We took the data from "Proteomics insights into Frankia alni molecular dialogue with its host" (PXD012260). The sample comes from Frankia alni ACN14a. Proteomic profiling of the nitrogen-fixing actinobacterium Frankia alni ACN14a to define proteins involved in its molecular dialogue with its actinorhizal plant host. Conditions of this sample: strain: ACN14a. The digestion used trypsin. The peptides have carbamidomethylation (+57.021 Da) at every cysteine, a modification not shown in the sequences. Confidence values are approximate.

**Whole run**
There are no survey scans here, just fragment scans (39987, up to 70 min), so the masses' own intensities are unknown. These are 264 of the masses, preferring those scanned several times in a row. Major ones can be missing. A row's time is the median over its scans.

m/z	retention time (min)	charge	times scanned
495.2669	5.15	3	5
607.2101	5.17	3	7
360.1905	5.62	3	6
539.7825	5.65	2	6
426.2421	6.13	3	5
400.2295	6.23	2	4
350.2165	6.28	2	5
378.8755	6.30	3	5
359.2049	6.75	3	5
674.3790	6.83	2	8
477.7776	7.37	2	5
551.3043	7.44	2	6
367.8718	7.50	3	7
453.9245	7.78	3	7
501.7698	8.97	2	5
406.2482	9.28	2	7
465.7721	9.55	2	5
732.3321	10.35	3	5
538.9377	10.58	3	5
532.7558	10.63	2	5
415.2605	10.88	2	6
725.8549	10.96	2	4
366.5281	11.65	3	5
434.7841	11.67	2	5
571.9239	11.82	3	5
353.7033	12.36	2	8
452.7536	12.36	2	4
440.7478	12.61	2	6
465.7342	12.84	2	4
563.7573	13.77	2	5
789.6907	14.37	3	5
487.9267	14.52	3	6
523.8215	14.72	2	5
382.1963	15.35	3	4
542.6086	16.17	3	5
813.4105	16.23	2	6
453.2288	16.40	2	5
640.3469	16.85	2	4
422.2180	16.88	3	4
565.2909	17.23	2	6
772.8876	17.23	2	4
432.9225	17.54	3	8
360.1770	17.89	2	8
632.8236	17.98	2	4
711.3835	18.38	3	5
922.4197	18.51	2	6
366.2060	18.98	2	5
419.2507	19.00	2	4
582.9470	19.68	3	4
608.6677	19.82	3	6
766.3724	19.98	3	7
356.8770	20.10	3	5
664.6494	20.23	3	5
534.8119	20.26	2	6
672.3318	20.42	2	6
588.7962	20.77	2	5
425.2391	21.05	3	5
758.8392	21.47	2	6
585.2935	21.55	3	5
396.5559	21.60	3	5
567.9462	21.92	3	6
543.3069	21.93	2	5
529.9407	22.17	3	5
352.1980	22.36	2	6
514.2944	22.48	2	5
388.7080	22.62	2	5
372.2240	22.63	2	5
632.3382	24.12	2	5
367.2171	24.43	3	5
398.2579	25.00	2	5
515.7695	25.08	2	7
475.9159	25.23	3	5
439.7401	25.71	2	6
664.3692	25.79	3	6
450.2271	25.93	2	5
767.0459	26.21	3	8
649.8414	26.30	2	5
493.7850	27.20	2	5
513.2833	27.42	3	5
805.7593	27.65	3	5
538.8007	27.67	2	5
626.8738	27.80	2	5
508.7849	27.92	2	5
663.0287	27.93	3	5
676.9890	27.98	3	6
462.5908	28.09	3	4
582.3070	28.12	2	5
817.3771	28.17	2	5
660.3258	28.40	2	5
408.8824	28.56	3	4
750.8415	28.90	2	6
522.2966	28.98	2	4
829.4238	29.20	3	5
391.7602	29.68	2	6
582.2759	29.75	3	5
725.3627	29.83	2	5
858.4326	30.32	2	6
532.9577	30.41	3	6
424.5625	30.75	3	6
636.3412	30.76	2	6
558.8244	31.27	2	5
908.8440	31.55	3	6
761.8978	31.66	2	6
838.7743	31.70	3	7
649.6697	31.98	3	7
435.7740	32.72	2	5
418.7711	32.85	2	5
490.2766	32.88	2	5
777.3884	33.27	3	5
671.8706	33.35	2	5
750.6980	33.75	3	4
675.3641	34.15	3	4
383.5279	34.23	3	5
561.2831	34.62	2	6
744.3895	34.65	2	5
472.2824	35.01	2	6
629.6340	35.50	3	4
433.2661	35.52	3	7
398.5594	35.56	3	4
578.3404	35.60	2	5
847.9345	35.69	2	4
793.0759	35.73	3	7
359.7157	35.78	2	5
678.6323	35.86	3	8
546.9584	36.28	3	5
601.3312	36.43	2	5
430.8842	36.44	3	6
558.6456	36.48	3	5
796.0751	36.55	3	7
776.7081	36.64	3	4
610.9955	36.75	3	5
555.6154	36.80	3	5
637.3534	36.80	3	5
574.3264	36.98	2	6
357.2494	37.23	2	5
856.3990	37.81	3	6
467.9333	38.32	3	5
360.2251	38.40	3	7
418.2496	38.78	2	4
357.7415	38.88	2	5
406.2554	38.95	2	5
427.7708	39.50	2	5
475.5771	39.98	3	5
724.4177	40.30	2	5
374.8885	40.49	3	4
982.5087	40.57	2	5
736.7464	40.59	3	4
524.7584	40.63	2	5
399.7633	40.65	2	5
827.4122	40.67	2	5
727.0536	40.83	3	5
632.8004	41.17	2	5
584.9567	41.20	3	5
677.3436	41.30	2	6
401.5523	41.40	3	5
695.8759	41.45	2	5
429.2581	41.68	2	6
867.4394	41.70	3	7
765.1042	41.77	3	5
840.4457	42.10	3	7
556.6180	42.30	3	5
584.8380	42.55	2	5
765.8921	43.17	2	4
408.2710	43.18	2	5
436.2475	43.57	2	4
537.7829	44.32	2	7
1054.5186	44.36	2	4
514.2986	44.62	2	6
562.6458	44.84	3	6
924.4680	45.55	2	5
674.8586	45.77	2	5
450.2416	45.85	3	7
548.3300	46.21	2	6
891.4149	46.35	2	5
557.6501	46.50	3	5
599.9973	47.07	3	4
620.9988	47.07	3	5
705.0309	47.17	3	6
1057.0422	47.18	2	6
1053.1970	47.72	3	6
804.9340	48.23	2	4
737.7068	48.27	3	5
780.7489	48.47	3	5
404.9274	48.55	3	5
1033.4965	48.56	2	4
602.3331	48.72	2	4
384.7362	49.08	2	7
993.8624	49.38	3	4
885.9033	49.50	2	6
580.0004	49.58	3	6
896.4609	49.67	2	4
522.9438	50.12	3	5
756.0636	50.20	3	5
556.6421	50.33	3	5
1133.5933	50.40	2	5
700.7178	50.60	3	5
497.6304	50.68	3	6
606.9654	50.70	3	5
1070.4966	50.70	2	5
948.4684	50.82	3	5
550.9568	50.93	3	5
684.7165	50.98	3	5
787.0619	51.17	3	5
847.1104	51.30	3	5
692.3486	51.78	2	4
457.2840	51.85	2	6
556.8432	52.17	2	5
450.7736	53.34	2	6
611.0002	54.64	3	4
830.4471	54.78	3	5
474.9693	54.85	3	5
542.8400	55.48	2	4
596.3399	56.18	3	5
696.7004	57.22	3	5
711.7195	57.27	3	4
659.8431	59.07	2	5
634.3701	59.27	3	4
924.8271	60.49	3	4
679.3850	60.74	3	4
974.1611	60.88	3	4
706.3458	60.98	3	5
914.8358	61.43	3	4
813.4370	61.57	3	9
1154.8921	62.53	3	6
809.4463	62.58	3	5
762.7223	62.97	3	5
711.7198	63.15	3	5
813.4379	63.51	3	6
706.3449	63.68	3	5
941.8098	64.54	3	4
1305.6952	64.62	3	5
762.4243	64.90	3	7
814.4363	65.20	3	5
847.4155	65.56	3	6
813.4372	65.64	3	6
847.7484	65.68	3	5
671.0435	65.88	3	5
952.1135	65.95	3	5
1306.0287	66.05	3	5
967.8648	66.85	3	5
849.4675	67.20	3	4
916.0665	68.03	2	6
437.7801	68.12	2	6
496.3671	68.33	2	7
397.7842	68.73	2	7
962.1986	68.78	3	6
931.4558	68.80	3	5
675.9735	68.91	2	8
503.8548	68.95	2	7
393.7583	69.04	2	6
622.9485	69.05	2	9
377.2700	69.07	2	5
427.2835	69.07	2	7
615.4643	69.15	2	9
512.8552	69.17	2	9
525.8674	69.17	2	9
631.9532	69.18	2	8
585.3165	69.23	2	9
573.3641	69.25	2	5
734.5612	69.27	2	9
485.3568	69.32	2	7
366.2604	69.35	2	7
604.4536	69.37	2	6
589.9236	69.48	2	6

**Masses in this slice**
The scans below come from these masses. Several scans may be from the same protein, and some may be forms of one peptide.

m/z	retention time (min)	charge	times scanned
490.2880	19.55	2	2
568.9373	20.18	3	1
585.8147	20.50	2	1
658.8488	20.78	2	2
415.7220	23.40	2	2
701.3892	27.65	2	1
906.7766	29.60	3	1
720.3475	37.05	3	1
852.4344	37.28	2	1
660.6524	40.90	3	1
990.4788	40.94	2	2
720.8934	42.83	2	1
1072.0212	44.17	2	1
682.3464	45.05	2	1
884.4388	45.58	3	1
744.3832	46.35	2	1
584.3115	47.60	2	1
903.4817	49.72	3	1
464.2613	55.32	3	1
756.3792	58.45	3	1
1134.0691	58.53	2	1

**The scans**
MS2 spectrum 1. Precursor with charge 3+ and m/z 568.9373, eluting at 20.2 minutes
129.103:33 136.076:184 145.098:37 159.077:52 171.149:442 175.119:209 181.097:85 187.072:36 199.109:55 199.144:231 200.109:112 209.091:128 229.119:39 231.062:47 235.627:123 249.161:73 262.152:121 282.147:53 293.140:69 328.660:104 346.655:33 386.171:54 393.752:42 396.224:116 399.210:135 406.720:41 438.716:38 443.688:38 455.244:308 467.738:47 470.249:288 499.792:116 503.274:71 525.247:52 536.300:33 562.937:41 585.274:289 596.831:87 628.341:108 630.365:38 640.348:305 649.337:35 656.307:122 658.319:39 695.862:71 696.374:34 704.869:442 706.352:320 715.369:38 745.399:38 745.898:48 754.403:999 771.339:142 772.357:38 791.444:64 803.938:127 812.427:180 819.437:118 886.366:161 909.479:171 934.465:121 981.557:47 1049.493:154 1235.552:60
Candidates, best first:
* YLRDTGLDDADAHSR | 0.99
From: TetR-family transcriptional regulator (FRAAL5462, Q0REL3)
Annotation: 136.08: immonium Y, 175.12: y1, 200.11: y3^2, 235.63: y4^2, 249.16: a2, 262.15: y2, 293.14: y5^2, 328.66: y6^2, 386.17: y7^2, 399.21: y3, 443.69: y8^2, 467.74: b8^2, 470.25: y4, 525.25: b9^2, 562.94: parent-18^3, 585.27: y5, 649.34: b5, 656.31: y6, 706.35: b6, 771.34: y7, 791.44: a7, 819.44: b7, 886.37: y8, 934.47: b8, 1049.49: b9, 1235.55: b11

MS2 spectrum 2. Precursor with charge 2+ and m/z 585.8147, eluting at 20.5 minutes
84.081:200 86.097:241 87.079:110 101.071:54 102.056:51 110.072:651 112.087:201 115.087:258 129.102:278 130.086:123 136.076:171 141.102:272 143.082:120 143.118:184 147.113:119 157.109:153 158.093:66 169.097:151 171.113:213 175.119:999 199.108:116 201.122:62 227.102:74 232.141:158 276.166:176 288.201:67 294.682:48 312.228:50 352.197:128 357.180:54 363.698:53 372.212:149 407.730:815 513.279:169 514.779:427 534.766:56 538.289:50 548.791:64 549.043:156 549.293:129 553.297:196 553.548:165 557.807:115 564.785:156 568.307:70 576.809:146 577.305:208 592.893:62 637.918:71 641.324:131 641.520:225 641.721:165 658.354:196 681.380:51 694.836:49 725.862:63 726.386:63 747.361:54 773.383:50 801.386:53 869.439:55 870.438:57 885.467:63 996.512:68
Candidates, best first: no confident match

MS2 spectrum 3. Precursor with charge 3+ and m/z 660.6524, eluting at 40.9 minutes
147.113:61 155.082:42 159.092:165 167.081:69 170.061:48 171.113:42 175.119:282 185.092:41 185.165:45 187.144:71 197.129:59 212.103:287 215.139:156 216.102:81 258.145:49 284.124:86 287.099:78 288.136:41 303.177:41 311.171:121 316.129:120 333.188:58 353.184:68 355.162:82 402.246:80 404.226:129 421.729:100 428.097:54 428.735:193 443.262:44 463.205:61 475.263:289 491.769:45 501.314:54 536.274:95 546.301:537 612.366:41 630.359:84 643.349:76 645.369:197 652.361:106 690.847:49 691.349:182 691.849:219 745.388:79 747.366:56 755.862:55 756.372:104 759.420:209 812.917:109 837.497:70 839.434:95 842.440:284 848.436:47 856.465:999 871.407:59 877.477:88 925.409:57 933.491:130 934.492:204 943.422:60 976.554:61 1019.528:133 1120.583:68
Candidates, best first:
* WESSPTATTYPNVAAAASR | 0.99
From: PPM-type phosphatase domain-containing protein (FRAAL6686, Q0RB79)
Annotation: 159.09: immonium W, 167.08: SP-18 internal, 171.11: VA internal, 175.12: y1, 185.09: SP internal, 212.10: PN internal, 288.14: a2, 311.17: PNV internal, 316.13: b2, 333.19: y3, 404.23: y4, 428.74: y9^2, 475.26: y5, 546.30: y6, 645.37: y7, 839.43: y9-17, 856.47: y9, 943.42: b9-18, 1019.53: y10, 1120.58: y11
Likely also present: KVIDGVLAGEGTPDEVVAGR [z=3] - 303.18: y3, 402.25: y4, 501.31: y5, 630.36: y6, 745.39: y7, 842.44: y8

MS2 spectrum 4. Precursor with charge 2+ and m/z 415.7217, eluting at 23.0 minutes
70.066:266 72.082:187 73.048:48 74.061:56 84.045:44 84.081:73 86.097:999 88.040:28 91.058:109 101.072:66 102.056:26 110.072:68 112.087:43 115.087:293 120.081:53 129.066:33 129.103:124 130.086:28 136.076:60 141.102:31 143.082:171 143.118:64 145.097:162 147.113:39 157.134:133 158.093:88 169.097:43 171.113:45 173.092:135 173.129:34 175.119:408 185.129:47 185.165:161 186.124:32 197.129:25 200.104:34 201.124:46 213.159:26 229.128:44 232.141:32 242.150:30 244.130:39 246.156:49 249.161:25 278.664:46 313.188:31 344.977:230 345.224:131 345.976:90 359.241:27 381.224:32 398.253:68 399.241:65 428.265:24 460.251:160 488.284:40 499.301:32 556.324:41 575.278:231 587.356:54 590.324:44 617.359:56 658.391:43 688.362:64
Candidates, best first:
* AALDDAVR | 0.99
From: Uncharacterized protein (FRAAL1684, Q0RQ39)
Annotation: 72.08: immonium V, 86.10: immonium L/I, 88.04: immonium D, 112.09: immonium R-17, 115.09: a2, 143.08: b2, 143.12: AV-28 internal, 157.13: AL-28 internal, 158.09: y1-17, 171.11: AV internal, 175.12: y1, 185.13: AL internal, 345.22: y3, 460.25: y4, 575.28: y5, 688.36: y6

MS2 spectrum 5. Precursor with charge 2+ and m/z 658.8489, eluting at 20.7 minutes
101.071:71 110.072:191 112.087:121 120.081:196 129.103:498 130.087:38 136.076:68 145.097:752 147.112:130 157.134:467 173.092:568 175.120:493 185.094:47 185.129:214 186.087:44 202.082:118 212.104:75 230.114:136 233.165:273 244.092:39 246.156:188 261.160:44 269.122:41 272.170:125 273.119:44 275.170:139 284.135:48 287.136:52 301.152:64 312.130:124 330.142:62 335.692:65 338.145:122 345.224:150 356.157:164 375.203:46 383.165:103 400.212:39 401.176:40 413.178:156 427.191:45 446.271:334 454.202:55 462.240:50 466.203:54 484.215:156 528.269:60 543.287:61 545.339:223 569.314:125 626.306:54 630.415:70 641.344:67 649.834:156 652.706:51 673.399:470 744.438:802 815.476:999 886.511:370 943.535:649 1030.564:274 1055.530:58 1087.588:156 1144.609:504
Candidates, best first:
* TAGGSGAAAQVTVAR | 0.99
From: Secreted protein (FRAAL1584, Q0RQD6)
Annotation: 101.07: immonium Q, 112.09: immonium R-17, 145.10: a2, 173.09: b2, 175.12: y1, 186.09: AGG internal, 202.08: GGS internal, 212.10: b3-18, 230.11: b3, 246.16: y2, 269.12: b4-18, 273.12: AGGS internal, 287.14: b4, 345.22: y3, 356.16: b5-18, 413.18: b6-18, 446.27: y4, 484.22: b7-18, 545.34: y5, 673.40: y6, 744.44: y7, 815.48: y8, 886.51: y9, 943.54: y10, 1030.56: y11, 1087.59: y12, 1144.61: y13

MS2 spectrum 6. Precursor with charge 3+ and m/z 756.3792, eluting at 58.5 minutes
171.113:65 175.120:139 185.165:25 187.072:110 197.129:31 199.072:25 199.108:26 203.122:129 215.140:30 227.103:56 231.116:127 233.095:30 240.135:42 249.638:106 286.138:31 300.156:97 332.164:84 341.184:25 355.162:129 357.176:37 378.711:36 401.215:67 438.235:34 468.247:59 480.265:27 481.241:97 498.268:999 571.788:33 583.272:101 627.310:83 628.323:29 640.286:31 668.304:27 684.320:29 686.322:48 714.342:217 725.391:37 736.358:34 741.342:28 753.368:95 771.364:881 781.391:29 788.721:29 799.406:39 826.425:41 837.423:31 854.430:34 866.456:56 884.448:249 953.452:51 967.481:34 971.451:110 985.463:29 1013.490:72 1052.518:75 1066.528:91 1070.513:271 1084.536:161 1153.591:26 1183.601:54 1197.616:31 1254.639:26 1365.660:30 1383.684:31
Candidates, best first:
* VMTPEQLDGLLGELGSEPPER | 0.99
From: PPM-type phosphatase domain-containing protein (FRAAL6686, Q0RB79)
Annotation: 171.11: GL internal, 175.12: y1, 187.07: GE internal, 199.11: TP internal, 203.12: a2, 227.10: PE internal, 231.12: b2, 233.10: MT internal, 249.64: y4^2, 286.14: LDG internal, 300.16: LGE internal, 332.16: b3, 355.16: PEQ internal, 357.18: QLD internal, 401.22: y3, 468.25: PEQL internal, 481.24: y4-17, 498.27: y4, 583.27: PEQLD internal, 627.31: y5, 668.30: b6-18, 686.32: b6, 714.34: y6, 771.36: y7, 781.39: b7-18, 799.41: b7, 884.45: y8, 971.45: b9, 1013.49: y9, 1066.53: b10-18, 1070.51: y10, 1084.54: b10, 1183.60: y11, 1197.62: b11, 1254.64: b12, 1383.68: b13

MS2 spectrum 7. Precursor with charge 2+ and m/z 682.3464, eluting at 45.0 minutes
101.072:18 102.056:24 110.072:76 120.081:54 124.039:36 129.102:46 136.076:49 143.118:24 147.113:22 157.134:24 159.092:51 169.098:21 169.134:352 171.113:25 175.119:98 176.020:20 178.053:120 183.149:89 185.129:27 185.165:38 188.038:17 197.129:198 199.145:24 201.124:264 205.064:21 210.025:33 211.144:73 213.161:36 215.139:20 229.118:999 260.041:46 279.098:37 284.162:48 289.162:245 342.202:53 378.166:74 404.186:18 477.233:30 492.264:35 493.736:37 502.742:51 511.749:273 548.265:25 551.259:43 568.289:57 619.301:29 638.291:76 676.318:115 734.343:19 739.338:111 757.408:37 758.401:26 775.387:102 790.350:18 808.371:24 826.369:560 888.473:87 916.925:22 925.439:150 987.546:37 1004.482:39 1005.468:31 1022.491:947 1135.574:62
Candidates, best first:
* VEIPVSTSFDGGR | 0.99
From: TetR-family transcriptional regulator (FRAAL5462, Q0REL3)
Annotation: 102.06: immonium E, 120.08: immonium F, 169.13: PV-28 internal, 175.12: y1, 183.15: IP-28 internal, 197.13: PV internal, 201.12: a2, 211.14: IP internal, 229.12: b2, 284.16: PVS internal, 289.16: y3, 342.20: b3, 404.19: y4, 502.74: y10-18^2, 511.75: y10^2, 551.26: y5, 568.29: y11^2, 638.29: y6, 739.34: y7, 826.37: y8, 925.44: y9, 1004.48: y10-18, 1005.47: y10-17, 1022.49: y10, 1135.57: y11

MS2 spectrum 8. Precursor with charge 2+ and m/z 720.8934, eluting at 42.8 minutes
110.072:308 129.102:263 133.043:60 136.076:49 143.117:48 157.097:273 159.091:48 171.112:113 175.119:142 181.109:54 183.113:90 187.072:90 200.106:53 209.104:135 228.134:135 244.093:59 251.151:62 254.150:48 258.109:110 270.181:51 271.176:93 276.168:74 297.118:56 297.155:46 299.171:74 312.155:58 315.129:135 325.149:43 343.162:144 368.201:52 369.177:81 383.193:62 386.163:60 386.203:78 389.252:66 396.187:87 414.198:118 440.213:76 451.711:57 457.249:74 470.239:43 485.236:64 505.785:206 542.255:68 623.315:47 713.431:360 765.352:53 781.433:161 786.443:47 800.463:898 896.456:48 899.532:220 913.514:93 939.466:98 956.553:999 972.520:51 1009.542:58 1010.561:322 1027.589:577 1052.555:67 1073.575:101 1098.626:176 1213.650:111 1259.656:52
Candidates, best first:
* GVADAAGVSPNLITR | 0.99
From: TetR-family transcriptional regulator (FRAAL5462, Q0REL3)
Annotation: 129.10: a2, 143.12: VA-28 internal, 157.10: b2, 171.11: VA internal, 175.12: y1, 187.07: AD internal, 228.13: b3, 258.11: ADA internal, 276.17: y2, 299.17: AAGV internal, 315.13: DAAG internal, 325.15: b4-18, 343.16: b4, 386.20: a5, 389.25: y3, 396.19: b5-18, 414.20: b5, 485.24: b6, 505.79: y10-17^2, 542.26: b7, 623.32: b8-18, 713.43: y6, 800.46: y7, 899.53: y8, 956.55: y9, 1010.56: y10-17, 1027.59: y10, 1098.63: y11, 1213.65: y12

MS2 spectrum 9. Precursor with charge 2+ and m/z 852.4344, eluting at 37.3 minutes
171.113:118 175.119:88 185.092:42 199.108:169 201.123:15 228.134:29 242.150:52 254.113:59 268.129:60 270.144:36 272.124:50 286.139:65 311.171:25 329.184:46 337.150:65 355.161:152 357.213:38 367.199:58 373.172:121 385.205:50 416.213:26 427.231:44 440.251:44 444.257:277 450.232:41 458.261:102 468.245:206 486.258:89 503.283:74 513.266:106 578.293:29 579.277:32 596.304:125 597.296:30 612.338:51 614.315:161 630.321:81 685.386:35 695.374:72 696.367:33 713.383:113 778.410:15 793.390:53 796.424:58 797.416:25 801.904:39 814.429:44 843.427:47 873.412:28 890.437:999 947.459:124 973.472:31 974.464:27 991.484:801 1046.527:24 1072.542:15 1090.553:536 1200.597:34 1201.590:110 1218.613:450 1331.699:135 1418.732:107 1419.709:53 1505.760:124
Candidates, best first:
* TPSSLQVTPYGEPTAR | 0.99
From: Secreted protein (FRAAL1584, Q0RQD6)
Annotation: 171.11: a2, 175.12: y1, 185.09: PS internal, 199.11: b2, 201.12: SL internal, 228.13: QV internal, 242.15: LQ internal, 254.11: PSS-18 internal, 268.13: b3-18, 270.14: PTA internal, 272.12: PSS internal, 286.14: b3, 311.17: SLQ-18 internal, 329.18: SLQ internal, 355.16: b4-18, 373.17: b4, 385.21: PSSL internal, 416.21: SSLQ internal, 427.23: y4-17, 444.26: y4, 458.26: a5, 468.25: b5-18, 486.26: b5, 513.27: PSSLQ internal, 596.30: b6-18, 612.34: PSSLQV internal, 614.32: b6, 630.32: y6, 685.39: a7, 695.37: b7-18, 713.38: b7, 793.39: y7, 796.42: b8-18, 801.90: y15^2, 814.43: b8, 843.43: parent-18^2, 873.41: y8-17, 890.44: y8, 973.47: y9-18, 974.46: y9-17, 991.48: y9, 1072.54: y10-18, 1090.55: y10, 1200.60: y11-18, 1201.59: y11-17, 1218.61: y11, 1331.70: y12, 1418.73: y13, 1505.76: y14

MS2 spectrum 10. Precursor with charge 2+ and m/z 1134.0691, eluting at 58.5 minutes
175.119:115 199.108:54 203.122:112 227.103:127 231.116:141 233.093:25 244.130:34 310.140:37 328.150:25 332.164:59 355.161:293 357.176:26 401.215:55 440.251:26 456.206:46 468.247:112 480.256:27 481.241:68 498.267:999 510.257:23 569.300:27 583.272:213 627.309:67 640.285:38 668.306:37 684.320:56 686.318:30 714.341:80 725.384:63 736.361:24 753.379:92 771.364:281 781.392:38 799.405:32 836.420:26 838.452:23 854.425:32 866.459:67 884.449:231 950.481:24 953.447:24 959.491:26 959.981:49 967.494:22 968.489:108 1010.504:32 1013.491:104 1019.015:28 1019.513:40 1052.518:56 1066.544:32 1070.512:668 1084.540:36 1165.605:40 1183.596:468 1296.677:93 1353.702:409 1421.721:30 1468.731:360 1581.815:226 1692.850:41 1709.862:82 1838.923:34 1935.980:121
The same neutral mass as scan 6, in a different charge state and at about the same time. The peaks in common include that scan's y4, y5, y6, y7, y8, y9, y10 and y11.
Candidates, best first:
* VMTPEQLDGLLGELGSEPPER | 0.99
From: PPM-type phosphatase domain-containing protein (FRAAL6686, Q0RB79)
Annotation: 175.12: y1, 199.11: TP internal, 203.12: a2, 227.10: PE internal, 231.12: b2, 310.14: TPE-18 internal, 328.15: TPE internal, 332.16: b3, 355.16: PEQ internal, 357.18: QLD internal, 401.22: y3, 456.21: TPEQ internal, 468.25: PEQL internal, 480.26: y4-18, 481.24: y4-17, 498.27: y4, 583.27: PEQLD internal, 627.31: y5, 668.31: b6-18, 686.32: b6, 714.34: y6, 771.36: y7, 781.39: b7-18, 799.41: b7, 884.45: y8, 953.45: b9-18, 959.49: y18-18^2, 959.98: y18-17^2, 968.49: y18^2, 1010.50: y19-17^2, 1013.49: y9, 1019.02: y19^2, 1019.51: y19^2 iso1, 1070.51: y10, 1084.54: b10, 1183.60: y11, 1296.68: y12, 1353.70: y13, 1468.73: y14, 1581.82: y15, 1692.85: y16-17, 1709.86: y16, 1838.92: y17, 1935.98: y18

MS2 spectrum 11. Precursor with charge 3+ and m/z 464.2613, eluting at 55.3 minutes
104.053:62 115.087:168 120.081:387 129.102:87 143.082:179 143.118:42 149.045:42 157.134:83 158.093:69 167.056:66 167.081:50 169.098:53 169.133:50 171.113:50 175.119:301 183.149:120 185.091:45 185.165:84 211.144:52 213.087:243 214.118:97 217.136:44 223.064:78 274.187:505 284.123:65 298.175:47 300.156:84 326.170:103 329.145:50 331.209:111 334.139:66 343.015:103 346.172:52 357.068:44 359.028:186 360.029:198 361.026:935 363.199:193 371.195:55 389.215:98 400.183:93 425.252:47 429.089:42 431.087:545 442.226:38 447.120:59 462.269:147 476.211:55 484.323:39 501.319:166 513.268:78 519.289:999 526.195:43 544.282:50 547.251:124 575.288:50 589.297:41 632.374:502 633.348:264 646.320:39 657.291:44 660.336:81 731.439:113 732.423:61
Candidates, best first:
* AAAIDAFVLGVSTR | 0.99
From: TetR-family transcriptional regulator (FRAAL5462, Q0REL3)
Annotation: 115.09: a2, 120.08: immonium F, 143.08: b2, 158.09: y1-17, 175.12: y1, 214.12: b3, 300.16: AID internal, 334.14: DAF internal, 346.17: y3-17, 363.20: y3, 371.20: AAID internal, 442.23: b5, 462.27: y4, 513.27: b6, 519.29: y5, 632.37: y6, 660.34: b7, 731.44: y7

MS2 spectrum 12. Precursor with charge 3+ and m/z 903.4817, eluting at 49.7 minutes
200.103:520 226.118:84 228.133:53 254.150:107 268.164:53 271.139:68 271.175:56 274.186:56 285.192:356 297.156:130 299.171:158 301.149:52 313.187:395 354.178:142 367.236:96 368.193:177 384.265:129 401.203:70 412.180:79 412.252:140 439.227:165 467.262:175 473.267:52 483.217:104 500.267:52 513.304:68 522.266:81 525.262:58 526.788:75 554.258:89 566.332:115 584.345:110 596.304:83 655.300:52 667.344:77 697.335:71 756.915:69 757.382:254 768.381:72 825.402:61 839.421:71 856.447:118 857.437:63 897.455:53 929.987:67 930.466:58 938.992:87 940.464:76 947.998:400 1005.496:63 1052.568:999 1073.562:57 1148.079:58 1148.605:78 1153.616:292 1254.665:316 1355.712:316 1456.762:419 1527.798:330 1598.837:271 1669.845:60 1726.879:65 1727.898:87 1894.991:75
Candidates, best first:
* GAAIVTALDPAGAAATTTTPVVSCHVVR picked at isotope +2 | 0.99
From: Secreted protein (FRAAL1584, Q0RQD6)
Annotation: 200.10: b3, 226.12: PAG internal, 271.14: AGAA internal, 274.19: y2, 285.19: a4, 297.16: PAGA internal, 313.19: b4, 368.19: PAGAA internal, 401.20: TALD internal, 412.25: b5, 439.23: PAGAAA internal, 513.30: b6, 526.79: y9^2, 566.33: b7-18, 584.35: b7, 757.38: y6, 839.42: y7-17, 856.45: y7, 938.99: y19-18^2, 948.00: y19^2, 1005.50: y20^2, 1052.57: y9, 1148.08: y23^2, 1153.62: y10, 1254.67: y11, 1355.71: y12, 1456.76: y13, 1527.80: y14, 1598.84: y15, 1726.88: y17, 1894.99: y19

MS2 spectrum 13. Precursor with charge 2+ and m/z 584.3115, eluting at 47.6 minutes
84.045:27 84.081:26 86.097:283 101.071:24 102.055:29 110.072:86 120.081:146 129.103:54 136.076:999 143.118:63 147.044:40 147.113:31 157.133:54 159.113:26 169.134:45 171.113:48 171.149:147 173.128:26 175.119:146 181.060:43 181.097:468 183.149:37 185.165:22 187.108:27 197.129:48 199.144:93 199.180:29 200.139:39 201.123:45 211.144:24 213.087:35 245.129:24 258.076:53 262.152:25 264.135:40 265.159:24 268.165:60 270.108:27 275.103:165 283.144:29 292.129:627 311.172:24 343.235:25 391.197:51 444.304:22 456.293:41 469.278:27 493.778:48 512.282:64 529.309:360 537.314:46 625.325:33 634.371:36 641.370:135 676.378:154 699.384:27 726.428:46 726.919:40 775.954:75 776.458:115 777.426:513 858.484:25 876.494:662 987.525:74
Candidates, best first:
* YQVTFPGISR | 0.99
From: Secreted protein (FRAAL1584, Q0RQD6)
Annotation: 84.05: immonium Q-17, 86.10: immonium L/I, 101.07: immonium Q, 120.08: immonium F, 136.08: immonium Y, 143.12: GI-28 internal, 171.11: GI internal, 173.13: VT-28 internal, 175.12: y1, 201.12: VT internal, 245.13: FP internal, 262.15: y2, 264.14: a2, 265.16: y5^2, 268.17: PGI internal, 275.10: b2-17, 292.13: b2, 391.20: b3, 493.78: y9-18^2, 512.28: y5-17, 529.31: y5, 676.38: y6, 777.43: y7, 858.48: y8-18, 876.49: y8, 987.53: y9-17

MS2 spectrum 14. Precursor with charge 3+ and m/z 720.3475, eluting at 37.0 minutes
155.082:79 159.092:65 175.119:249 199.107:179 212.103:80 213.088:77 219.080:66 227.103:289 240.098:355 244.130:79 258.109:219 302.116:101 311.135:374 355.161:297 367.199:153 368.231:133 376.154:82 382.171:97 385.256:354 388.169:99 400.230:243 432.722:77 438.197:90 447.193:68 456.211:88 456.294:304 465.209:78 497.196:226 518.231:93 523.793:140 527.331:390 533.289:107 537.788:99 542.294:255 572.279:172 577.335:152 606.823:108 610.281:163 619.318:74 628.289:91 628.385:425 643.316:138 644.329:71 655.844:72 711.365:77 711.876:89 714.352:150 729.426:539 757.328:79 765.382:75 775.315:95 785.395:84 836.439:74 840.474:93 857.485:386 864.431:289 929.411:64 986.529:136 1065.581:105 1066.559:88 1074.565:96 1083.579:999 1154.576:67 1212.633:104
Candidates, best first:
* EQAADLM[+15.9949]ATEPEQTTAAPLR | 0.99
From: PPM-type phosphatase domain-containing protein (FRAAL6686, Q0RB79)
Annotation: 175.12: y1, 199.11: EP-28 internal, 219.08: M[+15.9949]A internal, 227.10: EP internal, 240.10: b2-18, 244.13: TAA internal, 258.11: b2, 311.14: b3-18, 355.16: PEQ internal, 368.23: y3-17, 376.15: DLM[+15.9949] internal, 382.17: b4-18, 385.26: y3, 447.19: ADLM[+15.9949] internal, 456.21: PEQT internal, 456.29: y4, 497.20: b5-18, 527.33: y5, 533.29: y10-18^2, 542.29: y10^2, 610.28: b6-18, 628.29: b6, 628.39: y6, 714.35: parent-18^3, 729.43: y7, 857.49: y8, 929.41: b9-18, 986.53: y9, 1066.56: y10-17, 1083.58: y10, 1212.63: y11

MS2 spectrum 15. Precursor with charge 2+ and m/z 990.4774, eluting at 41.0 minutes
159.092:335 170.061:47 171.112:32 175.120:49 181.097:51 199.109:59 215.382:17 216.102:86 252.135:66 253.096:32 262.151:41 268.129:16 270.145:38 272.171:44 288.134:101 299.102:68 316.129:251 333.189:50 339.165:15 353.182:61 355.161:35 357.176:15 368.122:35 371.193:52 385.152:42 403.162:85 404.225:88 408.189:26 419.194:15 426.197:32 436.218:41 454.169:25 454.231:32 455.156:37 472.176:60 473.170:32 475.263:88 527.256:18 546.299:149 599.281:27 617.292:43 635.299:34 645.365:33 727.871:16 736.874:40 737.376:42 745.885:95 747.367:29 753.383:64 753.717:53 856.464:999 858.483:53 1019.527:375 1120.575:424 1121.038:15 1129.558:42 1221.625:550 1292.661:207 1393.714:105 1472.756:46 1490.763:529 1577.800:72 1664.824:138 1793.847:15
Same neutral mass as scan 3, in a different charge state and at about the same time. Shared peaks include scan 3's y3, y4, y5, y6, y7, y9, y10 and y11.
Candidates, best first:
* WESSPTATTYPNVAAAASR | 0.99
From: PPM-type phosphatase domain-containing protein (FRAAL6686, Q0RB79)
Annotation: 159.09: immonium W, 171.11: VA internal, 175.12: y1, 181.10: PT-18 internal, 199.11: PT internal, 252.14: PTA-18 internal, 262.15: y2, 270.15: PTA internal, 288.13: a2, 316.13: b2, 333.19: y3, 357.18: SPTA internal, 371.19: PTAT internal, 385.15: b3-18, 403.16: b3, 404.23: y4, 475.26: y5, 546.30: y6, 645.37: y7, 736.87: y15-18^2, 737.38: y15-17^2, 745.89: y15^2, 856.46: y9, 1019.53: y10, 1120.58: y11, 1221.63: y12, 1292.66: y13, 1393.71: y14, 1472.76: y15-18, 1490.76: y15, 1577.80: y16, 1664.82: y17

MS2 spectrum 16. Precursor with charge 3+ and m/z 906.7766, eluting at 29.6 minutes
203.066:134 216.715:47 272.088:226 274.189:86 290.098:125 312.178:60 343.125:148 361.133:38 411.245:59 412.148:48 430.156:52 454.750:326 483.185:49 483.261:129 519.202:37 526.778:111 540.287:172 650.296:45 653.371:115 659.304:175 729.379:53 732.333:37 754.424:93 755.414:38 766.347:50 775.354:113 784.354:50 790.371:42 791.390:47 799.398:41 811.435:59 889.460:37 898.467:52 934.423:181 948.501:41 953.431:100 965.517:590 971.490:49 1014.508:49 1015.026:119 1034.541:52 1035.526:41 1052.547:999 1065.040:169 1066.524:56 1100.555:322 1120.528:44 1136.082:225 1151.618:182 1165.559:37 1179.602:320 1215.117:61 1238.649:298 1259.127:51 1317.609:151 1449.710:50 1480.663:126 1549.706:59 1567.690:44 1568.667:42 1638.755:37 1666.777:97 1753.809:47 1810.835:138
Candidates, best first:
* SDSASAATSRPTNAYSVSGPGTIEVHR | 0.99
From: Secreted protein (FRAAL1584, Q0RQD6)
Annotation: 203.07: b2, 272.09: b3-18, 290.10: b3, 312.18: y2, 343.13: b4-18, 361.13: b4, 411.25: y3, 430.16: b5-18, 454.75: y8^2, 483.26: y9^2, 519.20: b6, 526.78: y10^2, 540.29: y4, 650.30: b14-18^2, 653.37: y5, 659.30: b14^2, 732.33: b15-17^2, 754.42: y6, 775.35: b16-18^2, 784.35: b16^2, 811.44: y7, 934.42: b10, 948.50: y9-17, 965.52: y9, 1014.51: y19^2, 1034.54: y10-18, 1035.53: y10-17, 1052.55: y10, 1065.04: y20^2, 1100.56: y21^2, 1136.08: y22^2, 1151.62: y11, 1179.60: y23^2, 1215.12: y24^2, 1238.65: y12, 1317.61: b14, 1480.66: b15, 1549.71: b16-18, 1567.69: b16, 1666.78: b17, 1753.81: b18, 1810.84: b19

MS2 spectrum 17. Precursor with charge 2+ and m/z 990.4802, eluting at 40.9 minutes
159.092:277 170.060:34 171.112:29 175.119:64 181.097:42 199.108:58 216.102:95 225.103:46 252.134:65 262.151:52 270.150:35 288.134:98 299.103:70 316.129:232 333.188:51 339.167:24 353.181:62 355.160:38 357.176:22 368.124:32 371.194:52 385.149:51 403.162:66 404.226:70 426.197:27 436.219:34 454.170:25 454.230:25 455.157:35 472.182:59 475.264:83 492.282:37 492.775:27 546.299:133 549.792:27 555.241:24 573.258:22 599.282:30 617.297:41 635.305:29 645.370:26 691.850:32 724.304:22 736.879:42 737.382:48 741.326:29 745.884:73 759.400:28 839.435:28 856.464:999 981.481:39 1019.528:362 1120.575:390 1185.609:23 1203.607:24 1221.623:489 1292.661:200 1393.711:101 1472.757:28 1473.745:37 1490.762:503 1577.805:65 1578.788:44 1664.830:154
Same precursor as scan 15 and at about the same time. Recurring here: scan 15's y11, y12, y13, y14, y15, y15^2, y16 and y17.
Candidates, best first:
* WESSPTATTYPNVAAAASR | 0.99
From: PPM-type phosphatase domain-containing protein (FRAAL6686, Q0RB79)
Annotation: 159.09: immonium W, 171.11: VA internal, 175.12: y1, 181.10: PT-18 internal, 199.11: PT internal, 262.15: y2, 288.13: a2, 316.13: b2, 333.19: y3, 357.18: SPTA internal, 371.19: PTAT internal, 385.15: b3-18, 403.16: b3, 404.23: y4, 472.18: b4-18, 475.26: y5, 546.30: y6, 635.31: PTATTY internal, 645.37: y7, 736.88: y15-18^2, 737.38: y15-18^2 iso1, 741.33: b7-18, 745.88: y15^2, 839.44: y9-17, 856.46: y9, 981.48: parent-18^2, 1019.53: y10, 1120.58: y11, 1203.61: y12-18, 1221.62: y12, 1292.66: y13, 1393.71: y14, 1472.76: y15-18, 1473.75: y15-17, 1490.76: y15, 1577.81: y16, 1664.83: y17

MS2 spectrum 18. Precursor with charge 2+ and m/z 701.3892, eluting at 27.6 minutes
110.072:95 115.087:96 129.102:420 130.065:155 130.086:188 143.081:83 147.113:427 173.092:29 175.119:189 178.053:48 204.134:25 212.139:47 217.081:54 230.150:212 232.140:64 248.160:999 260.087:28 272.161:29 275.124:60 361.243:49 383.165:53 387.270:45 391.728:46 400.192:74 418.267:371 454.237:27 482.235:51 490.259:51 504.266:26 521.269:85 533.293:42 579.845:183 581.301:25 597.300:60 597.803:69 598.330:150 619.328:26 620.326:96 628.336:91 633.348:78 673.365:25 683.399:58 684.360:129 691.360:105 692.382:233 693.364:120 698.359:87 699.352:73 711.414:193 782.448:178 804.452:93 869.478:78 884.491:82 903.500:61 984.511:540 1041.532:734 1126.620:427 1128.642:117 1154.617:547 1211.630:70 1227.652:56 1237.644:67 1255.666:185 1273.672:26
Candidates, best first:
* AGDRVVLASDGITK | 0.99
From: PPM-type phosphatase domain-containing protein (FRAAL6686, Q0RB79)
Annotation: 129.10: y1-18, 130.09: y1-17, 147.11: y1, 230.15: y2-18, 248.16: y2, 260.09: SDG internal, 272.16: LAS internal, 361.24: y3, 383.17: b4-17, 391.73: b8^2, 400.19: b4, 418.27: y4, 482.24: b5-17, 521.27: b11^2, 533.29: y5, 579.85: y11^2, 581.30: b6-17, 598.33: b6, 619.33: b13-18^2, 620.33: y6, 628.34: b13^2, 691.36: y7, 692.38: parent-18^2, 711.41: b7, 782.45: b8, 804.45: y8, 869.48: b9, 984.51: b10, 1041.53: b11, 1126.62: a12, 1154.62: b12, 1237.64: b13-18, 1255.67: b13

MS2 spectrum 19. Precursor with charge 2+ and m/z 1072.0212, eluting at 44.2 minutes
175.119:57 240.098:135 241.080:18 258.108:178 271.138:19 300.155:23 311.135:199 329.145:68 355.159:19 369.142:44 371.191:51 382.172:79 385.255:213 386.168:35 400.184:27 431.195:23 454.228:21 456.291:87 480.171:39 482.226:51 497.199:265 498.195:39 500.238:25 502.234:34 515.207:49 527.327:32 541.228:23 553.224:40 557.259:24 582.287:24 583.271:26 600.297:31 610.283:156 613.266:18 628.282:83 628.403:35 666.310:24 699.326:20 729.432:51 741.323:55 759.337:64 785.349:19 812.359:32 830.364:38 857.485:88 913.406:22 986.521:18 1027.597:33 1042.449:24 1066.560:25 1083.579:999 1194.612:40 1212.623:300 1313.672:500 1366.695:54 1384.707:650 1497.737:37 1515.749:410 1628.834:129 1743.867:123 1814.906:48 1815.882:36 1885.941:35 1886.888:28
Against scan 14, the neutral mass is about 15.99 Da lighter. Recurring here: scan 14's y3, y4, y5, y7, y8, y9, y10 and y11.
Candidates, best first:
* EQAADLMATEPEQTTAAPLR | 0.99
From: PPM-type phosphatase domain-containing protein (FRAAL6686, Q0RB79)
Annotation: 175.12: y1, 240.10: b2-18, 241.08: b2-17, 258.11: b2, 271.14: QAA internal, 300.16: ADL internal, 311.14: b3-18, 329.15: b3, 355.16: PEQ internal, 371.19: AADL internal, 382.17: b4-18, 385.26: y3, 386.17: QAAD internal, 400.18: b4, 431.20: ADLM internal, 456.29: y4, 497.20: b5-18, 515.21: b5, 527.33: y5, 557.26: PEQTT internal, 600.30: a6, 610.28: b6-18, 628.28: b6, 729.43: y7, 741.32: b7-18, 759.34: b7, 812.36: b8-18, 830.36: b8, 857.49: y8, 913.41: b9-18, 986.52: y9, 1042.45: b10-18, 1066.56: y10-17, 1083.58: y10, 1194.61: y11-18, 1212.62: y11, 1313.67: y12, 1366.70: y13-18, 1384.71: y13, 1497.74: y14-18, 1515.75: y14, 1628.83: y15, 1743.87: y16, 1814.91: y17, 1885.94: y18

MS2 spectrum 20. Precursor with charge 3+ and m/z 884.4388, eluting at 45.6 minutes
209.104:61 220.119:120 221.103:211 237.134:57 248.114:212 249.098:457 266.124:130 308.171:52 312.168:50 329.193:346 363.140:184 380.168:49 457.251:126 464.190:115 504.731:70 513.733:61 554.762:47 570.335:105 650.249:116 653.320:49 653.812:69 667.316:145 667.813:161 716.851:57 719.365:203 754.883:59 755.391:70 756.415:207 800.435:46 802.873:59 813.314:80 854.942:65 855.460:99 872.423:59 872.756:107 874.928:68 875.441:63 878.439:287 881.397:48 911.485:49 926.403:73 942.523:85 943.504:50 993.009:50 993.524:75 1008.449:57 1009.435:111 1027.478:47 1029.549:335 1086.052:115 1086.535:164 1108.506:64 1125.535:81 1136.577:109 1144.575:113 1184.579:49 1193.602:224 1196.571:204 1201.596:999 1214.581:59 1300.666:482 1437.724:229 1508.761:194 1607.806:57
Candidates, best first:
* QHNTGEYLTVAHVGDSSVWLQPGR | 0.99
From: PPM-type phosphatase domain-containing protein (FRAAL6686, Q0RB79)
Annotation: 209.10: AH internal, 237.13: HV internal, 248.11: b2-18, 249.10: b2-17, 266.12: b2, 308.17: VAH internal, 312.17: y3-17, 329.19: y3, 363.14: b3-17, 380.17: b3, 457.25: y4, 464.19: b4-17, 513.73: b9-18^2, 570.34: y5, 650.25: b6-17, 667.32: b12-18^2, 667.81: b12-17^2, 716.85: b13-18^2, 719.37: y13^2, 754.88: y14^2, 755.39: y14^2 iso1, 756.42: y6, 802.87: b15-18^2, 813.31: b7-17, 854.94: y16^2, 878.44: parent-18^3, 911.49: y17^2, 926.40: b8-17, 942.52: y8, 993.01: y18^2, 1029.55: y9, 1086.05: y20^2, 1125.54: b10-18, 1136.58: y21^2, 1144.58: y10, 1184.58: y11-17, 1193.60: y22^2, 1196.57: b11-18, 1201.60: y11, 1214.58: b11, 1300.67: y12, 1437.72: y13, 1508.76: y14

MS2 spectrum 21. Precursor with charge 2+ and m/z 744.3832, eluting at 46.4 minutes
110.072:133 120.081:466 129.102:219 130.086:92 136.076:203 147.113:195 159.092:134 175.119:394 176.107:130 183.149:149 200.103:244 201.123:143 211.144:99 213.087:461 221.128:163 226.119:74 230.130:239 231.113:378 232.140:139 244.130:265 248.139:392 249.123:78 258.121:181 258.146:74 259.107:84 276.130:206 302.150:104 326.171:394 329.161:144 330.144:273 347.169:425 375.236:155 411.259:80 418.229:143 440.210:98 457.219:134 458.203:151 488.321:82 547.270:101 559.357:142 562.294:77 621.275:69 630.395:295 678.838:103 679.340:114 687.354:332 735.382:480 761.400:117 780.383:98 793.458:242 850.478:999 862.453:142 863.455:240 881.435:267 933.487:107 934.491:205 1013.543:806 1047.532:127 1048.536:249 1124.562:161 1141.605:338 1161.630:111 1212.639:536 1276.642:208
Candidates, best first:
* QFAQYGYAAITVR | 0.99
From: TetR-family transcriptional regulator (FRAAL5462, Q0REL3)
Annotation: 120.08: immonium F, 136.08: immonium Y, 175.12: y1, 200.10: AQ internal, 201.12: TV internal, 248.14: a2, 258.12: b2-18, 259.11: b2-17, 329.16: b3-18, 330.14: b3-17, 347.17: b3, 375.24: y3, 457.22: b4-18, 458.20: b4-17, 488.32: y4, 559.36: y5, 562.29: y10-18^2, 630.40: y6, 735.38: parent-18^2, 793.46: y7, 850.48: y8, 1013.54: y9, 1141.61: y10, 1212.64: y11
Likely also present: LPDLNATTIEAAEK [z=2] - 147.11: y1, 211.14: b2, 326.17: b3, 418.23: y4, 547.27: y5, 761.40: y7, 862.45: y8, 933.49: y9, 1047.53: y10

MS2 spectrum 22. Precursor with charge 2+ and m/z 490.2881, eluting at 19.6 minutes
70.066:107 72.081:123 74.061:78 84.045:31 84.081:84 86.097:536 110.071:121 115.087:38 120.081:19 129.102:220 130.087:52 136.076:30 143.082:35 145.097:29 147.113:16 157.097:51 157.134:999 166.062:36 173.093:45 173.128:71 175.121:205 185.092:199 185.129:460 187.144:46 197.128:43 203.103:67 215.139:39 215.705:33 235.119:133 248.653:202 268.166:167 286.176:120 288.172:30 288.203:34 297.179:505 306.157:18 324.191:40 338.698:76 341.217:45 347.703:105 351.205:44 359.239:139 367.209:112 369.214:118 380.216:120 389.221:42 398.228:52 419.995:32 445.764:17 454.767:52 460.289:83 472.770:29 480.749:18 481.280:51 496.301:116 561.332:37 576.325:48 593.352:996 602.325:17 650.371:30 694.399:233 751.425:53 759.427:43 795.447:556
Candidates, best first:
* ALTTPHAIR | 0.99
From: PPM-type phosphatase domain-containing protein (FRAAL6686, Q0RB79)
Annotation: 70.07: immonium P, 74.06: immonium T, 86.10: immonium L/I, 110.07: immonium H, 157.13: a2, 175.12: y1, 185.09: TT-18 internal, 185.13: b2, 187.14: LT-28 internal, 197.13: LT-18 internal, 203.10: TT internal, 215.14: LT internal, 235.12: PH internal, 248.65: y4^2, 268.17: b3-18, 286.18: b3, 288.20: y2, 297.18: y5^2, 306.16: PHA internal, 338.70: y6-18^2, 347.70: y6^2, 359.24: y3, 369.21: b4-18, 389.22: y7-18^2, 398.23: y7^2, 445.76: y8-18^2, 454.77: y8^2, 481.28: parent-18^2, 496.30: y4, 576.33: y5-17, 593.35: y5, 694.40: y6, 795.45: y7

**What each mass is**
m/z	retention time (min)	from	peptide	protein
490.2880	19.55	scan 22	ALTTPHAIR	PPM-type phosphatase domain-containing protein (Q0RB79)
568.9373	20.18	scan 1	YLRDTGLDDADAHSR	TetR-family transcriptional regulator (Q0REL3)
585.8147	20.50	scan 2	unknown	-
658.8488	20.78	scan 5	TAGGSGAAAQVTVAR	Secreted protein (Q0RQD6)
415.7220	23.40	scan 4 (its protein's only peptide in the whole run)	AALDDAVR	Uncharacterized protein (Q0RQ39) (rests on one peptide)
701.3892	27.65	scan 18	AGDRVVLASDGITK	PPM-type phosphatase domain-containing protein (Q0RB79)
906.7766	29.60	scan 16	SDSASAATSRPTNAYSVSGPGTIEVHR	Secreted protein (Q0RQD6)
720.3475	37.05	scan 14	EQAADLM[+15.9949]ATEPEQTTAAPLR	PPM-type phosphatase domain-containing protein (Q0RB79)
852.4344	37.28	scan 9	TPSSLQVTPYGEPTAR	Secreted protein (Q0RQD6)
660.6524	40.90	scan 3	WESSPTATTYPNVAAAASR	PPM-type phosphatase domain-containing protein (Q0RB79)
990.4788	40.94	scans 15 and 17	WESSPTATTYPNVAAAASR	PPM-type phosphatase domain-containing protein (Q0RB79)
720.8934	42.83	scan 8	GVADAAGVSPNLITR	TetR-family transcriptional regulator (Q0REL3)
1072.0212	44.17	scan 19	EQAADLMATEPEQTTAAPLR	PPM-type phosphatase domain-containing protein (Q0RB79)
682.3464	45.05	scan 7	VEIPVSTSFDGGR	TetR-family transcriptional regulator (Q0REL3)
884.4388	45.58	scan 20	QHNTGEYLTVAHVGDSSVWLQPGR	PPM-type phosphatase domain-containing protein (Q0RB79)
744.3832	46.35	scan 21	QFAQYGYAAITVR	TetR-family transcriptional regulator (Q0REL3)
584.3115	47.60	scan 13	YQVTFPGISR	Secreted protein (Q0RQD6)
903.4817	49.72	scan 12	GAAIVTALDPAGAAATTTTPVVSCHVVR picked at isotope +2	Secreted protein (Q0RQD6)
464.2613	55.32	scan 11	AAAIDAFVLGVSTR	TetR-family transcriptional regulator (Q0REL3)
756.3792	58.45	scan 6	VMTPEQLDGLLGELGSEPPER	PPM-type phosphatase domain-containing protein (Q0RB79)
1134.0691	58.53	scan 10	VMTPEQLDGLLGELGSEPPER	PPM-type phosphatase domain-containing protein (Q0RB79)

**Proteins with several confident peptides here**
- Scans 1, 7, 8, 11 and 21: 5 peptides of TetR-family transcriptional regulator (FRAAL5462, Q0REL3). These scans cover residues 26-53, 68-80 and 136-164 of its 192 residues.
- Scans 3, 6, 10, 14, 15, 17, 18, 19, 20 and 22: 6 peptides of PPM-type phosphatase domain-containing protein (FRAAL6686, Q0RB79). These scans cover residues 192-230, 331-354, 359-367 and 392-426 of its 458 residues.
- Scans 5, 9, 12, 13 and 16: 5 peptides of Secreted protein (FRAAL1584, Q0RQD6). These scans cover residues 107-121, 141-168, 265-291 and 420-445 of its 495 residues.